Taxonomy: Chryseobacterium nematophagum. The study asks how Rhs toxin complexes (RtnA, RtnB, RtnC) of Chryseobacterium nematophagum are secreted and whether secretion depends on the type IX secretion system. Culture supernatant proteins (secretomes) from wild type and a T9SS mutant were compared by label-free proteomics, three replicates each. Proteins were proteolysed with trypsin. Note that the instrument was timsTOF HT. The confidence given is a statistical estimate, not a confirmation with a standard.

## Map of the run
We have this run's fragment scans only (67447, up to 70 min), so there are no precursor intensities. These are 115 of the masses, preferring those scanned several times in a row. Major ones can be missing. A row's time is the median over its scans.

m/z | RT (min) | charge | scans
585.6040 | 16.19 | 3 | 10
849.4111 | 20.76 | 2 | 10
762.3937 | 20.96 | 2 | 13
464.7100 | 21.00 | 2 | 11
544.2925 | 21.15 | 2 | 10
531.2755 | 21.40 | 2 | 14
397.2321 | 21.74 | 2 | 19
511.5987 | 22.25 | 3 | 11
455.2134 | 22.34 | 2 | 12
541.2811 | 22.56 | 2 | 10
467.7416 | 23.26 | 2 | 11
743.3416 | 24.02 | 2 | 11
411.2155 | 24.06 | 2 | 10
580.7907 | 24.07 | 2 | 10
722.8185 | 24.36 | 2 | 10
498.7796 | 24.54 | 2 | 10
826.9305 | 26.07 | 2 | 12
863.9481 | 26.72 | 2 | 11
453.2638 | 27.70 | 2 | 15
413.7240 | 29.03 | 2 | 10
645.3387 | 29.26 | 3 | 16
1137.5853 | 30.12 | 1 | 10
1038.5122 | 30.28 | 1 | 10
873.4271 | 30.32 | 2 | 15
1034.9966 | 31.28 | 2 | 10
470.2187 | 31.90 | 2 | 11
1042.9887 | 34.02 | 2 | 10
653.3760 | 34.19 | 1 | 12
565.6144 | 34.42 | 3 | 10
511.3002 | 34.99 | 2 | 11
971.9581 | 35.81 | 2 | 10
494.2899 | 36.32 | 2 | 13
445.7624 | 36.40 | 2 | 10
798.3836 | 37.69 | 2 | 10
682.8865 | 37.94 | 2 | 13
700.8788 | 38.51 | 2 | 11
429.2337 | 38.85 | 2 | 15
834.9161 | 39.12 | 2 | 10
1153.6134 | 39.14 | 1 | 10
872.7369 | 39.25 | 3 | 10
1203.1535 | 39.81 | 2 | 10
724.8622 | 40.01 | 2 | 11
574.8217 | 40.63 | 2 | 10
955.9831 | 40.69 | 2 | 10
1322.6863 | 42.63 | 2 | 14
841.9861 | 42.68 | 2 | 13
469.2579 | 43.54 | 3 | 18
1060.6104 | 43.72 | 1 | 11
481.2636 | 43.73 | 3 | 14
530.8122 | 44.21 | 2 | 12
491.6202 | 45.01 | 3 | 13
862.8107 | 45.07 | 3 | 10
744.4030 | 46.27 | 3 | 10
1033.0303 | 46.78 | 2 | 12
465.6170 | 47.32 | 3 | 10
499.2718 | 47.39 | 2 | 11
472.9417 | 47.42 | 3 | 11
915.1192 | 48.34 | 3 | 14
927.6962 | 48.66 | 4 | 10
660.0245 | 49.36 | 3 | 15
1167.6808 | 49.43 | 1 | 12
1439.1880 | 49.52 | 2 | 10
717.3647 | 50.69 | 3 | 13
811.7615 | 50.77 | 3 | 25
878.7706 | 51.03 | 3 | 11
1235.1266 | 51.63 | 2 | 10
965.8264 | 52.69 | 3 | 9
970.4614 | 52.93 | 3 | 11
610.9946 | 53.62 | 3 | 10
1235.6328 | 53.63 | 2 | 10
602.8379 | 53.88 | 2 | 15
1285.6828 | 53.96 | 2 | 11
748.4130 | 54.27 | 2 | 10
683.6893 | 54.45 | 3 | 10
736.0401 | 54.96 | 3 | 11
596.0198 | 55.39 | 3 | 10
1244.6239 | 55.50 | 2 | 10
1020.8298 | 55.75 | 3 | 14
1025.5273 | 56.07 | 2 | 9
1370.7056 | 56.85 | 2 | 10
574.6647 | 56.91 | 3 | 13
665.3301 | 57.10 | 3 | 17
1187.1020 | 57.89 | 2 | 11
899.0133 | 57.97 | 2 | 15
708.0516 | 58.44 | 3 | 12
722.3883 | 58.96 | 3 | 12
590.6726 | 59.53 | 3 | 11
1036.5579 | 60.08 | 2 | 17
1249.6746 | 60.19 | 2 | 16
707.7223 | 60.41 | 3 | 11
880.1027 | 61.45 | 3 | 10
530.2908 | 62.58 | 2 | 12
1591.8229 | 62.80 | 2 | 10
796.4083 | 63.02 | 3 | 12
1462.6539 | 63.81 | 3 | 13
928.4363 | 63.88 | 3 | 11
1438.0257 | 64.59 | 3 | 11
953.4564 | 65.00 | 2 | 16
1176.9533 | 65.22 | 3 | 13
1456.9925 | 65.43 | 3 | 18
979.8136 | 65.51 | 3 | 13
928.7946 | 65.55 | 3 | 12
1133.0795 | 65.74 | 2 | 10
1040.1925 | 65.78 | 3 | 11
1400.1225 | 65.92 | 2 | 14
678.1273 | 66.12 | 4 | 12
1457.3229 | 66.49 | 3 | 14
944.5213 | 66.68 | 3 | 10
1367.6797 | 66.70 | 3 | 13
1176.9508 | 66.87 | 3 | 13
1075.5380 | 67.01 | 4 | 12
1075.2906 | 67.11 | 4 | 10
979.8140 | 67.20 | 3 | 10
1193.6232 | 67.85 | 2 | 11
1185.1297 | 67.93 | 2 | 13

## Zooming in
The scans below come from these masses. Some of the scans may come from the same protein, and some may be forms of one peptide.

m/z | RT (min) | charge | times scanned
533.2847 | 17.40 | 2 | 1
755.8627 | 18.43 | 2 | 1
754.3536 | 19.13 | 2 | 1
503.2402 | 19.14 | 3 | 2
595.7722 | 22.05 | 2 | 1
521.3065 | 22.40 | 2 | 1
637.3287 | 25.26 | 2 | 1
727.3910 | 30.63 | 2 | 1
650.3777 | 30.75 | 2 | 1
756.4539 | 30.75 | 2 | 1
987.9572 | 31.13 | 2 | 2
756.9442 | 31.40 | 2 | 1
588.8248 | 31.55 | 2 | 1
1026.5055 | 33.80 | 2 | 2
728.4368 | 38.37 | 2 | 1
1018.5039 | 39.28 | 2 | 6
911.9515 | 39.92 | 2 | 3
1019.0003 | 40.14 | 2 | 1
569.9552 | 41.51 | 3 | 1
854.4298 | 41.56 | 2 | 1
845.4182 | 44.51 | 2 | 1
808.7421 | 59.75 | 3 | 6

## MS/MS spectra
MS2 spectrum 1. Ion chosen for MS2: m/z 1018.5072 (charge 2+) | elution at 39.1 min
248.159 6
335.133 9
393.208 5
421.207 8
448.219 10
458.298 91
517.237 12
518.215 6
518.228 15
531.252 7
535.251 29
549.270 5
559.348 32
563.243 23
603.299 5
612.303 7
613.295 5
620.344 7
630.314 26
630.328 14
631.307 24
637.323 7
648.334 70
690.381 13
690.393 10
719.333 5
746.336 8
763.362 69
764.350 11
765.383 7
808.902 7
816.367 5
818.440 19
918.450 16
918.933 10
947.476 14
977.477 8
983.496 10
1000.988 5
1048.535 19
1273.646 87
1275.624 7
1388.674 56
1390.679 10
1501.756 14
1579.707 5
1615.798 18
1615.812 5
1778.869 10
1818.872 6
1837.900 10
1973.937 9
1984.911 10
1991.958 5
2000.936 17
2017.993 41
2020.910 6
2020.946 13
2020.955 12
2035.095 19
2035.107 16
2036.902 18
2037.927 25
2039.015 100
Ion assignments: 248.159 y2 +TK, 458.298 y4 +PI, 559.348 y5 +T, 690.381 y6 +M, 818.440 y7 +Q, 947.476 y8 +E, 1048.535 y9 +T, 1273.646 y11 +PQ, 637.323 y11²⁺, 1388.674 y12 +D, 1501.756 y13 +I, 1615.798 y14 +N, 1778.869 y15 +Y, 918.450 y16²⁺ +G, 421.207 b4, 535.251 b5 +N, 648.334 b6 +I, 763.362 b7 +D, 1818.872 y16-NH3, 517.237 b5-H2O, 518.228 b5-NH3, 630.328 b6-H2O, 631.307 b6-NH3, 746.336 b7-NH3, 620.344 a6, 335.133 GYN internal, 448.219 GYNI internal
Leading candidate: TVGYNIDPQTEQMTPITK, high
Source protein: Uncharacterized protein (D1632_10705, A0A3M7LBD7)

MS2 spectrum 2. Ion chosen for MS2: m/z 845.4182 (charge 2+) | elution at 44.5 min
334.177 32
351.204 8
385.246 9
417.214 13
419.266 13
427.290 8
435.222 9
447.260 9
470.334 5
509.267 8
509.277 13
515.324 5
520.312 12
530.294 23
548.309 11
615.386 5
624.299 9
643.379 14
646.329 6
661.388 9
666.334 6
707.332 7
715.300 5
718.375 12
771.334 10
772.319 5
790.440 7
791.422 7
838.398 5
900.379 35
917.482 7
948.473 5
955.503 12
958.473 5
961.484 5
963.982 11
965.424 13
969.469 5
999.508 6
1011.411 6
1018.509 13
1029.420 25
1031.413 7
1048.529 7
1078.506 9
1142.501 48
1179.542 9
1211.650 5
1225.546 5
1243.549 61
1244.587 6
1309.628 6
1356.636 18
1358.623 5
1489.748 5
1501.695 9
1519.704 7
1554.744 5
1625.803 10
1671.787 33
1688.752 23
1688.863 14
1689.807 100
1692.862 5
Ion assignments: 351.204 y3 +FGK, 509.277 y5 +GT, 624.299 y6 +D, 771.334 y7 +M[Oxidation], 900.379 y8 +E, 1029.420 y9 +E, 1142.501 y10 +L, 1243.549 y11 +T, 1356.636 y12 +L, 1519.704 y13 +Y, 334.177 b3 +IGY, 447.260 b4 +L, 548.309 b5 +T, 661.388 b6 +L, 790.440 b7 +E, 435.222 y4-NH3, 707.332 y7-CH4SO, 965.424 y9-CH4SO, 1011.411 y9-H2O, 1078.506 y10-CH4SO, 1225.546 y11-H2O, 1501.695 y13-H2O, 530.294 b5-H2O, 643.379 b6-H2O, 419.266 a4, 520.312 a5, 1689.807 p
Leading candidate: IGYLTLEEM[Oxidation]DGTFGK, fairly high
Source protein: Uncharacterized protein (D1632_10705, A0A3M7LBD7)

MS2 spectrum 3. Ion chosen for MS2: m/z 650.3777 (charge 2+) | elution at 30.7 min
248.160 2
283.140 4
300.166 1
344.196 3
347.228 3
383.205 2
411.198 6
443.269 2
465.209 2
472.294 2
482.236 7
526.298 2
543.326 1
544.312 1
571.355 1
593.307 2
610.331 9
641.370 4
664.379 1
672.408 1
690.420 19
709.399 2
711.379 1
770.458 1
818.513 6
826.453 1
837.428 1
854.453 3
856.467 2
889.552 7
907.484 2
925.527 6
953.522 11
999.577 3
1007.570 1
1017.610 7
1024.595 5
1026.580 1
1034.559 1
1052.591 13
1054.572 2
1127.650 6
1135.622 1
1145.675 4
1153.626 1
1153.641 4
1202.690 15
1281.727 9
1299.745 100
Ion assignments: 248.160 y2 +TK, 347.228 y3 +V, 690.420 y6 +PFV, 818.513 y7 +K, 889.552 y8 +A, 1017.610 y9 +Q, 1145.675 y10 +Q, 1202.690 y11 +G, 283.140 b3 +PGQ, 411.198 b4 +Q, 482.236 b5 +A, 610.331 b6 +K, 854.453 b8 +PF, 953.522 b9 +V, 1052.591 b10 +V, 1153.641 b11 +T, 672.408 y6-H2O, 1127.650 y10-H2O, 465.209 b5-NH3, 593.307 b6-NH3, 837.428 b8-NH3, 1135.622 b11-H2O, 383.205 a4, 826.453 a8, 925.527 a9, 1024.595 a10, 641.370 p-H2O²⁺, 1299.745 p, 344.196 PFV internal, 443.269 PFVV internal, 472.294 KPFV internal, 544.312 PFVVT internal
Leading candidate: PGQQAKPFVVTK, high
Source protein: Uncharacterized protein (D1632_10705, A0A3M7LBD7)

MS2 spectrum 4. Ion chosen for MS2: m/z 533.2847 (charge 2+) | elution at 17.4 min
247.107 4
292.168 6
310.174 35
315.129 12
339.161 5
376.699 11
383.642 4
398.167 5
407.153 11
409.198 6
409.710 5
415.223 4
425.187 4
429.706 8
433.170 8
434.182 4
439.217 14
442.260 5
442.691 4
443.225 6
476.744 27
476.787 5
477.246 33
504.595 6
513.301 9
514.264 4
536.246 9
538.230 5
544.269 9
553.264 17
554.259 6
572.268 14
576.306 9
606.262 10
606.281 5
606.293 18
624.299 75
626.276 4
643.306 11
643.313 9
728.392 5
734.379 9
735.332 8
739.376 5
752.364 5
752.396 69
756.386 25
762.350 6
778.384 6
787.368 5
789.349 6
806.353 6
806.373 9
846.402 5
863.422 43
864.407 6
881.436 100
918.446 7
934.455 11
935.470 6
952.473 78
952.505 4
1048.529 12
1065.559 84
Ion assignments: 310.174 y2 +YK, 439.217 y3 +E, 553.264 y4 +N, 624.299 y5 +A, 752.396 y6 +K, 376.699 y6²⁺, 881.436 y7 +E, 952.473 y8 +A, 476.744 y8²⁺, 442.260 b4, 513.301 b5 +A, 756.386 b7 +NE, 292.168 y2-H2O, 606.293 y5-H2O, 734.379 y6-H2O, 863.422 y7-H2O, 864.407 y7-NH3, 934.455 y8-H2O, 728.392 a7, 1065.559 p, 315.129 ANE internal, 407.153 NEY internal, 443.225 EKAN internal
Leading candidate: IAEKANEYK, high
Source protein: Glycoside hydrolase family 97 protein (D1632_09160, A0A3M7LCK0)

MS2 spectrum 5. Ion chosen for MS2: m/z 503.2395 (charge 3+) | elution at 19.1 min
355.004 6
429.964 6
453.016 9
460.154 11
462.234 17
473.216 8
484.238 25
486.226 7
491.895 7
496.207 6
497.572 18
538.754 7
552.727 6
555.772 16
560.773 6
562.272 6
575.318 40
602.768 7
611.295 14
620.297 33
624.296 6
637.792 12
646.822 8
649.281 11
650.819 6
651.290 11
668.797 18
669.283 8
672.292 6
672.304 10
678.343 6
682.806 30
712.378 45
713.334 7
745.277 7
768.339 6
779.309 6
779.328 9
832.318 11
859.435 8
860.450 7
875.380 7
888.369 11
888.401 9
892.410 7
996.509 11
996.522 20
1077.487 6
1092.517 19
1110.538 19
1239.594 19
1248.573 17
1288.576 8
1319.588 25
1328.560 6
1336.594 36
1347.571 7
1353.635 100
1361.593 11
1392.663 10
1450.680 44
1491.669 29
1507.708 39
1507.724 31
Ion assignments: 462.234 y5, 575.318 y6 +I, 712.378 y7 +H, 859.435 y8 +F, 996.509 y9 +H, 1110.538 y10 +N, 555.772 y10²⁺, 1239.594 y11 +E, 620.297 y11²⁺, 1353.635 y12 +N, 1450.680 y13 +P, 484.238 y13³⁺, 649.281 b6, 637.792 b12²⁺, 1361.593 b13 +S, 1092.517 y10-H2O, 611.295 y11-H2O²⁺, 1336.594 y12-NH3, 668.797 y12-NH3²⁺, 779.309 b7-NH3, 672.292 b13-H2O²⁺, 497.572 p-NH3³⁺, 1507.708 p
Leading candidate: GPNENHFHINGGSK, high
Source protein: Uncharacterized protein (D1632_10705, A0A3M7LBD7)

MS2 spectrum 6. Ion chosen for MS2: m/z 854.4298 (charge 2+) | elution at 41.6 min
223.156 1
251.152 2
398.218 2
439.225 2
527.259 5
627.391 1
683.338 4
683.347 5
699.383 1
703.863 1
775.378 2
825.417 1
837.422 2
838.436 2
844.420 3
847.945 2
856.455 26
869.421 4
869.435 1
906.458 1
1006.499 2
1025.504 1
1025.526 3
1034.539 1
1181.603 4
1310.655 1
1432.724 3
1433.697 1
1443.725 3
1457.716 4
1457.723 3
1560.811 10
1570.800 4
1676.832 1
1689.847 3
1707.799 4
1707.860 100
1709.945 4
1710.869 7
Ion assignments: 439.225 y3 +YKE, 683.338 y5 +PF, 869.421 y6 +W, 1181.603 y9 +PSK, 1310.655 y10 +E, 1457.716 y11 +F, 1570.800 y12 +I, 251.152 b2 +HI, 398.218 b3 +F, 527.259 b4 +E, 1025.526 b8, 1432.724 b11 +PFY, 1560.811 b12 +K, 223.156 a2, 1707.860 p
Leading candidate: HIFEPSKWPFYKE, high
Source protein: Uncharacterized protein (D1632_10705, A0A3M7LBD7)

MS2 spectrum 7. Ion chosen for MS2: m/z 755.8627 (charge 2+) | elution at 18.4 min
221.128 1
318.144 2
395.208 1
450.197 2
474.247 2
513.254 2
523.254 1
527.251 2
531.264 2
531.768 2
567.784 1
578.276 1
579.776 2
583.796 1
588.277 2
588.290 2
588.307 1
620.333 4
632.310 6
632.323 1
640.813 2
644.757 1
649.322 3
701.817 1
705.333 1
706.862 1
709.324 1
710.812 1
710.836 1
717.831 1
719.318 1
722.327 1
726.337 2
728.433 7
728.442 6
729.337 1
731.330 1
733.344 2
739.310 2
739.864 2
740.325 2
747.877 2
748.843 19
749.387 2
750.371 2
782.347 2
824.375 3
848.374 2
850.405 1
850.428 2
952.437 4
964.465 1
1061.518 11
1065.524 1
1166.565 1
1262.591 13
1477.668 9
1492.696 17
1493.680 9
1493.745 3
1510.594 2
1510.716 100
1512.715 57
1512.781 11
Ion assignments: 620.333 y5, 850.428 y7 +TE, 964.465 y8 +N, 1061.518 y9 +P, 531.264 y9²⁺, 588.290 y10²⁺ +N, 1262.591 y11 +S, 705.333 y12²⁺ +F, 450.197 b4, 579.776 y10-NH3²⁺, 318.144 b3-H2O, 221.128 a2, 1510.716 p
Leading candidate: TFSNPNTESTKER, fairly high
Source protein: DUF255 domain-containing protein (D1632_15805, A0A3M7LAG2)

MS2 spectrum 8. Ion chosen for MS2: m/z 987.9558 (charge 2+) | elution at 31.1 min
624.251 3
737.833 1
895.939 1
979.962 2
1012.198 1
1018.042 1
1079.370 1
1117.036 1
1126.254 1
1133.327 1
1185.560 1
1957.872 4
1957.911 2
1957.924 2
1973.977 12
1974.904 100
Ion assignments: 624.251 b5, 1974.904 p
Leading candidate: GEHHYSQWTINHFYR, low
Source protein: Glycoside hydrolase family 97 protein (D1632_09160, A0A3M7LCK0), if the peptide is right

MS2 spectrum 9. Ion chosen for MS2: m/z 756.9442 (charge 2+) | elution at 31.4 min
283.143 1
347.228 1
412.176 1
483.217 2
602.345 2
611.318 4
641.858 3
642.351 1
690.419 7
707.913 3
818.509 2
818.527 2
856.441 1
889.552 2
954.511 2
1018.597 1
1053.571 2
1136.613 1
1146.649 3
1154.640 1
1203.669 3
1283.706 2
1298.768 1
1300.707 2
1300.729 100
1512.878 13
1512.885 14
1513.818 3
Relative to scan 3, this peptide measures about 213.13 Da heavier. The peaks in common include scan 3's y3, y6, y7 and y8.
Ion assignments: 347.228 y3 +VTK, 690.419 y6 +PFV, 818.509 y7 +K, 889.552 y8 +A, 1018.597 y9 +Q[Deamidated], 1146.649 y10 +Q, 1203.669 y11 +G, 602.345 y11²⁺, 1300.729 y12 +P, 1283.706 y12-NH3, 641.858 y12-H2O²⁺, 642.351 y12-NH3²⁺, 1512.878 p, 283.143 PGQ internal, 483.217 PGQQ[Deamidated]A internal, 611.318 PGQQ[Deamidated]AK internal
Leading candidate: VIPGQQ[Deamidated]AKPFVVTK, fairly high
Source protein: Uncharacterized protein (D1632_10705, A0A3M7LBD7)

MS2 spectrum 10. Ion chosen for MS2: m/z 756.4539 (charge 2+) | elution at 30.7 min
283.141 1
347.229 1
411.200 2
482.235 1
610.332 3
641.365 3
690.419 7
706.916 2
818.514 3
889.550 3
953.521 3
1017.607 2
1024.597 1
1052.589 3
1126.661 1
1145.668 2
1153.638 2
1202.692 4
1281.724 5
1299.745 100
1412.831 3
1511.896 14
Against scan 9, this peptide measures about 0.98 Da lighter. The peaks in common include scan 9's y3, y6, y7 and y8. Shifted by that mass: that scan's y9 to 1017.607, y10 to 1145.668, y11 to 1202.692, y12 to 1299.745.
Ion assignments: 347.229 y3 +VTK, 690.419 y6 +PFV, 818.514 y7 +K, 889.550 y8 +A, 1017.607 y9 +Q, 1145.668 y10 +Q, 1202.692 y11 +G, 1299.745 y12 +P, 1412.831 y13 +I, 706.916 y13²⁺, 1281.724 y12-H2O, 641.365 y12-H2O²⁺, 1511.896 p, 283.141 PGQ internal, 411.200 PGQQ internal, 482.235 PGQQA internal, 610.332 PGQQAK internal
Leading candidate: VIPGQQAKPFVVTK, high
Source protein: Uncharacterized protein (D1632_10705, A0A3M7LBD7)

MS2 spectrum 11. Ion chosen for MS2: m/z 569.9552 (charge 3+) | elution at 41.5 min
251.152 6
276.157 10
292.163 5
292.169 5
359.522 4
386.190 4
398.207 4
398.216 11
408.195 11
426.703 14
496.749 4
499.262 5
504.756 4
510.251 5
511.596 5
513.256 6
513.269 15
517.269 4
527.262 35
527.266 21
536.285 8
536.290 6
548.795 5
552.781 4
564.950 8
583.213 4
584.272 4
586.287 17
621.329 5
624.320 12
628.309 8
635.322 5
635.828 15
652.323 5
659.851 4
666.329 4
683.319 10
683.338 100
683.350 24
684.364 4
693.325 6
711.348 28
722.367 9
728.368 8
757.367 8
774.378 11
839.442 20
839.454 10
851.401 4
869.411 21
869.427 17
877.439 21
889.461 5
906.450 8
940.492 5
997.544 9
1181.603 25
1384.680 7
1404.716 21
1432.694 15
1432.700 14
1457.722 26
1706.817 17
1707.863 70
The same neutral mass as scan 6, at another charge and at about the same time. The peaks in common include scan 6's b2, b3, b4, b11, y5, y6, y9 and y11.
Ion assignments: 276.157 y2 +KE, 586.287 y4 +FY, 683.338 y5 +P, 869.411 y6 +W, 499.262 y7²⁺ +K, 1181.603 y9 +PS, 1457.722 y11 +FE, 251.152 b2 +HI, 398.216 b3 +F, 527.262 b4 +E, 624.320 b5 +P, 711.348 b6 +S, 839.442 b7 +K, 513.269 b8²⁺ +W, 635.322 b10²⁺ +PF, 1432.700 b11 +Y, 851.401 y6-H2O, 426.703 y6-NH3²⁺, 693.325 b6-H2O, 504.756 b8-NH3²⁺, 552.781 b9-H2O²⁺, 683.350 a6, 1404.716 a11, 1707.863 p, 408.195 PFY internal, 536.290 PFYK internal
Leading candidate: HIFEPSKWPFYKE, high
Source protein: Uncharacterized protein (D1632_10705, A0A3M7LBD7)

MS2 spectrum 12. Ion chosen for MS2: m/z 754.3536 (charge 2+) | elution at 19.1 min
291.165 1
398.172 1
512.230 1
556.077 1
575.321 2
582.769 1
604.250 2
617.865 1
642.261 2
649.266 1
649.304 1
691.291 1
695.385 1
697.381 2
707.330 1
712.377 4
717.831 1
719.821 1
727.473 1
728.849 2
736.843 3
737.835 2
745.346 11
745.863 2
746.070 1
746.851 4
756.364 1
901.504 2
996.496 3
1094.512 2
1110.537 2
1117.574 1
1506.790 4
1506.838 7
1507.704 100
Same neutral mass as scan 5, at another charge and at about the same time. Recurring here: that scan's b6, y7, y9 and y10.
Ion assignments: 291.165 y3 +GSK, 712.377 y7, 996.496 y9 +HF, 1110.537 y10 +N, 649.266 b6, 745.346 p-H2O²⁺, 1507.704 p
Leading candidate: GPNENHFHINGGSK, fairly high
Source protein: Uncharacterized protein (D1632_10705, A0A3M7LBD7)

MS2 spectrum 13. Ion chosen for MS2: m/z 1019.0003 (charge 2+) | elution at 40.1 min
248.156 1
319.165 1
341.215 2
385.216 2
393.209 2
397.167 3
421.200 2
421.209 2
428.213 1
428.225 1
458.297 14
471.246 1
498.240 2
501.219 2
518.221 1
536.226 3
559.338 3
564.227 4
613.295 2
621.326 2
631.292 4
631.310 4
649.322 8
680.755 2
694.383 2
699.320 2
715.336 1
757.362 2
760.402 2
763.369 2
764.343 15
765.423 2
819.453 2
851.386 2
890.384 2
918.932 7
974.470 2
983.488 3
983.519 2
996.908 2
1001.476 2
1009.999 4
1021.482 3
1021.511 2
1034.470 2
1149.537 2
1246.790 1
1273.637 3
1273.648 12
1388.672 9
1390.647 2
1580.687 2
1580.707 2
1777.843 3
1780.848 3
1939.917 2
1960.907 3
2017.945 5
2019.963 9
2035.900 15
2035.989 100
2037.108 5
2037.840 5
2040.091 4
Against scan 1, the neutral mass is about 0.99 Da heavier. The peaks in common include scan 1's b4, y2, y4, y5, y11 and y12. Moved by the same mass, divided by the ion's charge: scan 1's b5 to 536.226, b6 to 649.322, b7 to 764.343, y16²⁺ to 918.932.
Ion assignments: 248.156 y2 +TK, 458.297 y4 +PI, 559.338 y5 +T, 1273.648 y11, 1388.672 y12 +D, 918.932 y16²⁺, 421.209 b4, 536.226 b5 +N[Deamidated], 649.322 b6 +I, 764.343 b7 +D, 518.221 b5-H2O, 631.310 b6-H2O, 393.209 a4, 621.326 a6, 1009.999 p-H2O²⁺
Leading candidate: TVGYN[Deamidated]IDPQTEQMTPITK, fairly high
Source protein: Uncharacterized protein (D1632_10705, A0A3M7LBD7)

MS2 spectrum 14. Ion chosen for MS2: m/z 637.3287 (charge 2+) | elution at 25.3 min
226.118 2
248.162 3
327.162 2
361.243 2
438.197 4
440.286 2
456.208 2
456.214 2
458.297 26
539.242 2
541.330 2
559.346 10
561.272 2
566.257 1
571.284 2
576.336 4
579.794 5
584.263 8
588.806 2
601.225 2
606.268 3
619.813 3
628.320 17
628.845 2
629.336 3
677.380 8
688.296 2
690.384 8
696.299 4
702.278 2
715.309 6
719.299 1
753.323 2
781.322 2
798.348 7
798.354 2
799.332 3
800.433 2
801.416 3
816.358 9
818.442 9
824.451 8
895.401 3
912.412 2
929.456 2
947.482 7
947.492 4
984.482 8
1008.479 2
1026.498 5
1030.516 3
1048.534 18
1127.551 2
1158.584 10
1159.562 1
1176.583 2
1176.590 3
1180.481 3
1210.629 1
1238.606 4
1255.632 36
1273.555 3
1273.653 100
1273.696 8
Relative to scan 1, the neutral mass is about 762.36 Da lighter. Recurring here: that scan's y2, y4, y5, y6, y7, y8 and y9.
Ion assignments: 248.162 y2 +TK, 361.243 y3 +I, 458.297 y4 +P, 559.346 y5 +T, 690.384 y6 +M, 818.442 y7 +Q, 947.482 y8 +E, 1048.534 y9 +T, 1176.590 y10 +Q, 588.806 y10²⁺, 226.118 b2 +PQ, 327.162 b3 +T, 456.208 b4 +E, 584.263 b5 +Q, 715.309 b6 +M, 816.358 b7 +T, 1026.498 b9 +PI, 1127.551 b10 +T, 440.286 y4-H2O, 541.330 y5-H2O, 800.433 y7-H2O, 801.416 y7-NH3, 1030.516 y9-H2O, 1158.584 y10-H2O, 1159.562 y10-NH3, 579.794 y10-H2O²⁺, 438.197 b4-H2O, 566.257 b5-H2O, 798.348 b7-H2O, 799.332 b7-NH3, 895.401 b8-H2O, 1008.479 b9-H2O, 628.320 p-H2O²⁺, 1273.653 p
Leading candidate: PQTEQMTPITK, high
Source protein: Uncharacterized protein (D1632_10705, A0A3M7LBD7)

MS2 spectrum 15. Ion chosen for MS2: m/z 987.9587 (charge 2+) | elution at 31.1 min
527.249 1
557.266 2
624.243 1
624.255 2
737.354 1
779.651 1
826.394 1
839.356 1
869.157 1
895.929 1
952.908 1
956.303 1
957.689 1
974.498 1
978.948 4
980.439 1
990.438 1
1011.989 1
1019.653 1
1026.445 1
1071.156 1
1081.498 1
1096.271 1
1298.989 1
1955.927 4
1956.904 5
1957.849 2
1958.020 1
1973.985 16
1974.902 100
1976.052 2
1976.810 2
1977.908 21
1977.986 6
Ion assignments: 826.394 y12²⁺, 624.255 b5, 839.356 b7 +SQ, 978.948 p-H2O²⁺, 1974.902 p
Leading candidate: GEHHYSQWTINHFYR, low
Source protein: Glycoside hydrolase family 97 protein (D1632_09160, A0A3M7LCK0), if the peptide is right

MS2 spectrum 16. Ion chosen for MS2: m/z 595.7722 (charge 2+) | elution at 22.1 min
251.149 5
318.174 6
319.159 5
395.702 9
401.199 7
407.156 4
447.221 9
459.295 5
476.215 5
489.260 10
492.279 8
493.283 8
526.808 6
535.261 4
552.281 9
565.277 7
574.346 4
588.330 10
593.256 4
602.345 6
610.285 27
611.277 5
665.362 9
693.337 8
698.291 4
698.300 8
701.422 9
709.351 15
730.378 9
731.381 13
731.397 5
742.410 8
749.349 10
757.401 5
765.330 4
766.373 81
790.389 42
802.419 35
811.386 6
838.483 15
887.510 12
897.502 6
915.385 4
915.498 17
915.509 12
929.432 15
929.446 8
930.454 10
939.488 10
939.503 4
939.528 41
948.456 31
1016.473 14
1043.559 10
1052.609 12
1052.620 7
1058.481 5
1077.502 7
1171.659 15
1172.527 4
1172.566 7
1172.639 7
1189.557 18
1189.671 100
Ion assignments: 318.174 y3 +NGK, 447.221 y4 +E, 610.285 y5 +Y, 709.351 y6 +V, 766.373 y7 +G, 929.432 y8 +Y, 1016.473 y9 +S, 593.256 y5-NH3, 749.349 y7-NH3, 407.156 b4-H2O
Leading candidate: SSSYGVYENGK, high
Source protein: Uncharacterized protein (D1632_10705, A0A3M7LBD7)
Apparently also in the isolation window: HLTHLEAIQK, charge 2, m/z 595.34; its peaks: 251.149 b2, 459.295 y4, 489.260 b4, 602.345 b5, 701.422 y6, 731.381 b6, 802.419 b7, 838.483 y7, 915.509 b8, 939.528 y8, 1043.559 b9, 1052.609 y9

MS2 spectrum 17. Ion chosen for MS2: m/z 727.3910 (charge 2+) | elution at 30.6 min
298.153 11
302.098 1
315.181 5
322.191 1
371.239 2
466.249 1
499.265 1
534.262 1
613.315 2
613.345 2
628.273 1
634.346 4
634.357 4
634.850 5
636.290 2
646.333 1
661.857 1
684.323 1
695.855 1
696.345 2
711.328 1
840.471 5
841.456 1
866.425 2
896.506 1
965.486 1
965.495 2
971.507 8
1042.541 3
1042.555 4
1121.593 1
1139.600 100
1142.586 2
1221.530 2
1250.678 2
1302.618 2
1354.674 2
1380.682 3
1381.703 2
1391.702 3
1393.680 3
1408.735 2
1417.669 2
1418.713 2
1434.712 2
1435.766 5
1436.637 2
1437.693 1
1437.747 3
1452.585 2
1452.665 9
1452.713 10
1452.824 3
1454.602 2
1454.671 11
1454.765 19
Ion assignments: 371.239 y3 +PVR, 613.345 y5 +NQ, 840.471 y7 +IN, 971.507 y8 +M, 1042.541 y9 +A, 1139.600 y10 +P, 634.346 y11²⁺ +K, 315.181 b2 +WK, 841.456 b7, 1250.678 y11-NH3, 298.153 b2-NH3, 466.249 b4-NH3, 634.850 y11²⁺ M+1
Leading candidate: WKPAMINNQPVR, high
Source protein: TonB C-terminal domain-containing protein (D1632_02500, A0A3M7LFH1)

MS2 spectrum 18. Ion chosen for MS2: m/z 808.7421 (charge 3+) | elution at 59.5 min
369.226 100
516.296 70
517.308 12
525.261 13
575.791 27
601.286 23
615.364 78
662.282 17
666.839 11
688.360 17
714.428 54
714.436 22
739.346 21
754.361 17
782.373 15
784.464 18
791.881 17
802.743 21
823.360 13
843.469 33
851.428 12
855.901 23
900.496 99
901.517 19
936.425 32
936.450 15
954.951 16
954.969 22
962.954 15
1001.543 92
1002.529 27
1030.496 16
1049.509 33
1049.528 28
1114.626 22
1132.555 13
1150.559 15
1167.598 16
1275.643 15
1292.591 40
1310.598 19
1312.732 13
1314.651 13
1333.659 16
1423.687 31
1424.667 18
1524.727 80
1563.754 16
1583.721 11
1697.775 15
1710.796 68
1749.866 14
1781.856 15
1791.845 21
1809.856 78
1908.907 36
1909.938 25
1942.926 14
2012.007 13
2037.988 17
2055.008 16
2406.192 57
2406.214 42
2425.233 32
Ion assignments: none made
Leading candidate: not identified

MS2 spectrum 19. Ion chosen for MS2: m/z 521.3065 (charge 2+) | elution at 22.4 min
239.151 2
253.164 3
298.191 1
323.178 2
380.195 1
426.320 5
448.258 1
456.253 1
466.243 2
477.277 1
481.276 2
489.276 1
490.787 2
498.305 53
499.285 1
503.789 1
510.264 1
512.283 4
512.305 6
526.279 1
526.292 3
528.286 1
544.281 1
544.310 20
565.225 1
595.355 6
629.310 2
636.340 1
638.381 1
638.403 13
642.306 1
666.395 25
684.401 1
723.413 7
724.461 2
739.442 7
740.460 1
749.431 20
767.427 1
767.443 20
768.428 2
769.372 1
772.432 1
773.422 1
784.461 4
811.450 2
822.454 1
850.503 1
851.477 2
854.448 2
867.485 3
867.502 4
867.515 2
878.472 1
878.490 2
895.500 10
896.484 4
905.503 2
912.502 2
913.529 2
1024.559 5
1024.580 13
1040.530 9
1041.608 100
Ion assignments: 544.310 y5, 498.305 b4, 595.355 b5 +P, 666.395 b6 +A, 767.443 b7 +T, 895.500 b8 +Q, 448.258 b8²⁺, 642.306 y6-NH3, 456.253 y8-NH3²⁺, 253.164 b2-NH3, 481.276 b4-NH3, 749.431 b7-H2O, 878.472 b8-NH3, 638.403 a6, 867.502 a8, 512.305 p-H2O²⁺, 1041.608 p
Leading candidate: LRIDPATQK, high
Source protein: Uncharacterized protein (D1632_10705, A0A3M7LBD7)

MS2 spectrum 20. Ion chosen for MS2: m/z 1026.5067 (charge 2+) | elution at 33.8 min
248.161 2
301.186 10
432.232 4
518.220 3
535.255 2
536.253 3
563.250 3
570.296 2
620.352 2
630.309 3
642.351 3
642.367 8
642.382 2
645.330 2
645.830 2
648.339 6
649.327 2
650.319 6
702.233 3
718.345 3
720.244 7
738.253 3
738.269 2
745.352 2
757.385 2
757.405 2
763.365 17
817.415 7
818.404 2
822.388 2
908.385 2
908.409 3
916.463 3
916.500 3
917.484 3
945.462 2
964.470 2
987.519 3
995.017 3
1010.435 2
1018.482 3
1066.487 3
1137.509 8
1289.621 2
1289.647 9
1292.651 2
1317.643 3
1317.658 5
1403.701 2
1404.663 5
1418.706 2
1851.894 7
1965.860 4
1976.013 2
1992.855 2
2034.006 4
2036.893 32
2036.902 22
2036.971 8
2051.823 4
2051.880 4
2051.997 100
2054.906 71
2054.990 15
Compared with scan 1, the neutral mass is about 16.00 Da heavier. Recurring here: scan 1's b5, b6, b7 and y2. Shifted by that mass, divided by the ion's charge: scan 1's y11 to 1289.647, y11²⁺ to 645.330, y12 to 1404.663.
Ion assignments: 248.161 y2 +TK, 1289.647 y11, 645.330 y11²⁺, 1404.663 y12 +D, 1851.894 y16, 535.255 b5, 648.339 b6 +I, 763.365 b7 +D, 642.382 y6-CH4SO, 817.415 y7-NH3, 518.220 b5-NH3, 745.352 b7-H2O, 2051.997 p, 645.830 y11²⁺ M+1
Leading candidate: TVGYNIDPQTEQM[Oxidation]TPITK, fairly high
Source protein: Uncharacterized protein (D1632_10705, A0A3M7LBD7)
Apparently also in the isolation window: VIMSGTEVVAGTSGNPNYEK, charge 2, m/z 1027.00; its peaks: 650.319 y5, 718.345 b7, 987.519 b10, 1066.487 y10

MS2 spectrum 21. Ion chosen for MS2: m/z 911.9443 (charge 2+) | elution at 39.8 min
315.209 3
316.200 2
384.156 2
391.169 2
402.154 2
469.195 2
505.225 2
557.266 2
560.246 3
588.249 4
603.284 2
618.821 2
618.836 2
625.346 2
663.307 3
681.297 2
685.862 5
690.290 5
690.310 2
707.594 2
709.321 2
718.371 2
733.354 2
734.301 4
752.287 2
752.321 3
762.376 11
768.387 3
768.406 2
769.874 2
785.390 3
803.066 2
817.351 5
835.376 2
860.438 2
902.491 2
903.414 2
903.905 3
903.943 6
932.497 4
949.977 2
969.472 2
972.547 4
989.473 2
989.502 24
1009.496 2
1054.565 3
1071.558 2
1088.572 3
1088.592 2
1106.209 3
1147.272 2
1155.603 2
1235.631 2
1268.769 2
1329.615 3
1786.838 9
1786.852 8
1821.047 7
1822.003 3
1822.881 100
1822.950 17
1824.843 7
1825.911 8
Ion assignments: 762.376 y6, 932.497 y8 +GI, 989.502 y9 +G, 1088.572 y10 +V, 1235.631 y11 +F, 768.387 y13²⁺ +NW, 402.154 b4, 588.249 b5 +W, 1071.558 y10-NH3, 384.156 b4-H2O, 817.351 b7-NH3, 560.246 a5, 903.414 p-NH3²⁺, 1822.881 p
Leading candidate: GTENWFVGGITDENKR, fairly high
Source protein: Glycoside hydrolase family 97 protein (D1632_09160, A0A3M7LCK0)

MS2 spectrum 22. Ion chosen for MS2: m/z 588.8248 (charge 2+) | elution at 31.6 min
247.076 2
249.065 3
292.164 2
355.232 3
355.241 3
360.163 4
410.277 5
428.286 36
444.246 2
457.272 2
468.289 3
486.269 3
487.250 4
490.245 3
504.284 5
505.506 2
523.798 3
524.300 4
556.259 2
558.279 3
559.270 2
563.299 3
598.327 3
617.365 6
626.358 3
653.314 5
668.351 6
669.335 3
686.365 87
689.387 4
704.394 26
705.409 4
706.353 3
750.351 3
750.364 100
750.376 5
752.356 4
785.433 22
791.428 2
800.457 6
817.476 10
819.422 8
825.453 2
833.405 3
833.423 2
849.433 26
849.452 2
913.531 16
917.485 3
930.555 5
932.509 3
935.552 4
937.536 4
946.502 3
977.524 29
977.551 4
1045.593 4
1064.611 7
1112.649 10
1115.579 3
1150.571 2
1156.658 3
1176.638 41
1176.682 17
Ion assignments: 504.284 y4, 617.365 y5 +I, 704.394 y6 +S, 817.476 y7 +I, 930.555 y8 +I, 1045.593 y9 +D, 247.076 b2 +MD, 360.163 b3 +I, 486.269 y4-H2O, 487.250 y4-NH3, 800.457 y7-NH3, 913.531 y8-NH3, 457.272 y8-NH3²⁺, 1176.638 p
Leading candidate: MDIISIKDNK, high
Source protein: TonB C-terminal domain-containing protein (D1632_02500, A0A3M7LFH1)

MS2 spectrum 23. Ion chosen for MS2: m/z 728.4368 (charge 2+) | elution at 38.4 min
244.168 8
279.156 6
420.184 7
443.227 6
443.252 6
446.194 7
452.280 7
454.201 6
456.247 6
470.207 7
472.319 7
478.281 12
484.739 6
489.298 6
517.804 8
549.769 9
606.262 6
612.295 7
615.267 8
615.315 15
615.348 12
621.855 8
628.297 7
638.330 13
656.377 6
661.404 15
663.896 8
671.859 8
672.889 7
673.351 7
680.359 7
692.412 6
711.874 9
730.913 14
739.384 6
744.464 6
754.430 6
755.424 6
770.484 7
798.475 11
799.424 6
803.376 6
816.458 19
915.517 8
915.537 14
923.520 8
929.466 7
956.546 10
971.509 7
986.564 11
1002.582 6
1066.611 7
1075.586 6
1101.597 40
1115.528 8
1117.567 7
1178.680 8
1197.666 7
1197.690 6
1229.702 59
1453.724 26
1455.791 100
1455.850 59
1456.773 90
Ion assignments: 816.458 y7, 915.537 y8 +V, 986.564 y9 +A, 1101.597 y10 +D, 1229.702 y11 +K, 615.348 y11²⁺, 799.424 y7-NH3, 452.280 b4-H2O, 1178.680 b11-H2O, 1455.850 p
Leading candidate: LIKDAVQSPLMLK, fairly high
Source protein: Glycoside hydrolase family 97 protein (D1632_09160, A0A3M7LCK0)

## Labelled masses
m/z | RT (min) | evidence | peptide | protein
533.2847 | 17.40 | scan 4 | IAEKANEYK | Glycoside hydrolase family 97 protein (A0A3M7LCK0)
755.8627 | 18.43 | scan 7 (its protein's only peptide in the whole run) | TFSNPNTESTKER | DUF255 domain-containing protein (A0A3M7LAG2) (rests on one peptide)
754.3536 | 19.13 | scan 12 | GPNENHFHINGGSK | Uncharacterized protein (A0A3M7LBD7)
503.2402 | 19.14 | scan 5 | GPNENHFHINGGSK | Uncharacterized protein (A0A3M7LBD7)
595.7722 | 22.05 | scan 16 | SSSYGVYENGK | Uncharacterized protein (A0A3M7LBD7)
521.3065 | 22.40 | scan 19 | LRIDPATQK | Uncharacterized protein (A0A3M7LBD7)
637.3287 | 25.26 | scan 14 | PQTEQMTPITK | Uncharacterized protein (A0A3M7LBD7)
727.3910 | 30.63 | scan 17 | WKPAMINNQPVR | TonB C-terminal domain-containing protein (A0A3M7LFH1)
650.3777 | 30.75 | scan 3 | PGQQAKPFVVTK | Uncharacterized protein (A0A3M7LBD7)
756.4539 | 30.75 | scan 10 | VIPGQQAKPFVVTK | Uncharacterized protein (A0A3M7LBD7)
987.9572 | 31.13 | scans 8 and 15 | GEHHYSQWTINHFYR (uncertain) | Glycoside hydrolase family 97 protein (A0A3M7LCK0), if the peptide is right
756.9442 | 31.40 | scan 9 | VIPGQQ[Deamidated]AKPFVVTK | Uncharacterized protein (A0A3M7LBD7)
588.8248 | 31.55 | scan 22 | MDIISIKDNK | TonB C-terminal domain-containing protein (A0A3M7LFH1)
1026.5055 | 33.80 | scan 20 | TVGYNIDPQTEQM[Oxidation]TPITK | Uncharacterized protein (A0A3M7LBD7)
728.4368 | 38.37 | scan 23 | LIKDAVQSPLMLK | Glycoside hydrolase family 97 protein (A0A3M7LCK0)
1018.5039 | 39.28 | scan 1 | TVGYNIDPQTEQMTPITK | Uncharacterized protein (A0A3M7LBD7)
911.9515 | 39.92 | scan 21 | GTENWFVGGITDENKR | Glycoside hydrolase family 97 protein (A0A3M7LCK0)
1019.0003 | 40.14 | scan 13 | TVGYN[Deamidated]IDPQTEQMTPITK | Uncharacterized protein (A0A3M7LBD7)
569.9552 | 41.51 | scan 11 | HIFEPSKWPFYKE | Uncharacterized protein (A0A3M7LBD7)
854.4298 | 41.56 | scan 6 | HIFEPSKWPFYKE | Uncharacterized protein (A0A3M7LBD7)
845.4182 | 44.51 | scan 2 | IGYLTLEEM[Oxidation]DGTFGK | Uncharacterized protein (A0A3M7LBD7)
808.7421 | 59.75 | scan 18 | unlabelled | -

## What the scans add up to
- Scans 1, 2, 3, 5, 6, 9, 10, 11, 12, 13, 14, 16, 19 and 20: 9 peptides of Uncharacterized protein (D1632_10705, A0A3M7LBD7). These scans cover residues 18-50, 56-69, 91-101, 106-114 and 118-144 of its 144 residues.
- Scans 4, 21 and 23: 3 peptides of Glycoside hydrolase family 97 protein (D1632_09160, A0A3M7LCK0). These scans cover residues 213-225, 484-492 and 637-652 of its 718 residues. Scans 8 and 15 may belong here too.
- Scans 17 and 22: 2 peptides of TonB C-terminal domain-containing protein (D1632_02500, A0A3M7LFH1). These scans cover residues 63-72 and 114-125 of its 137 residues.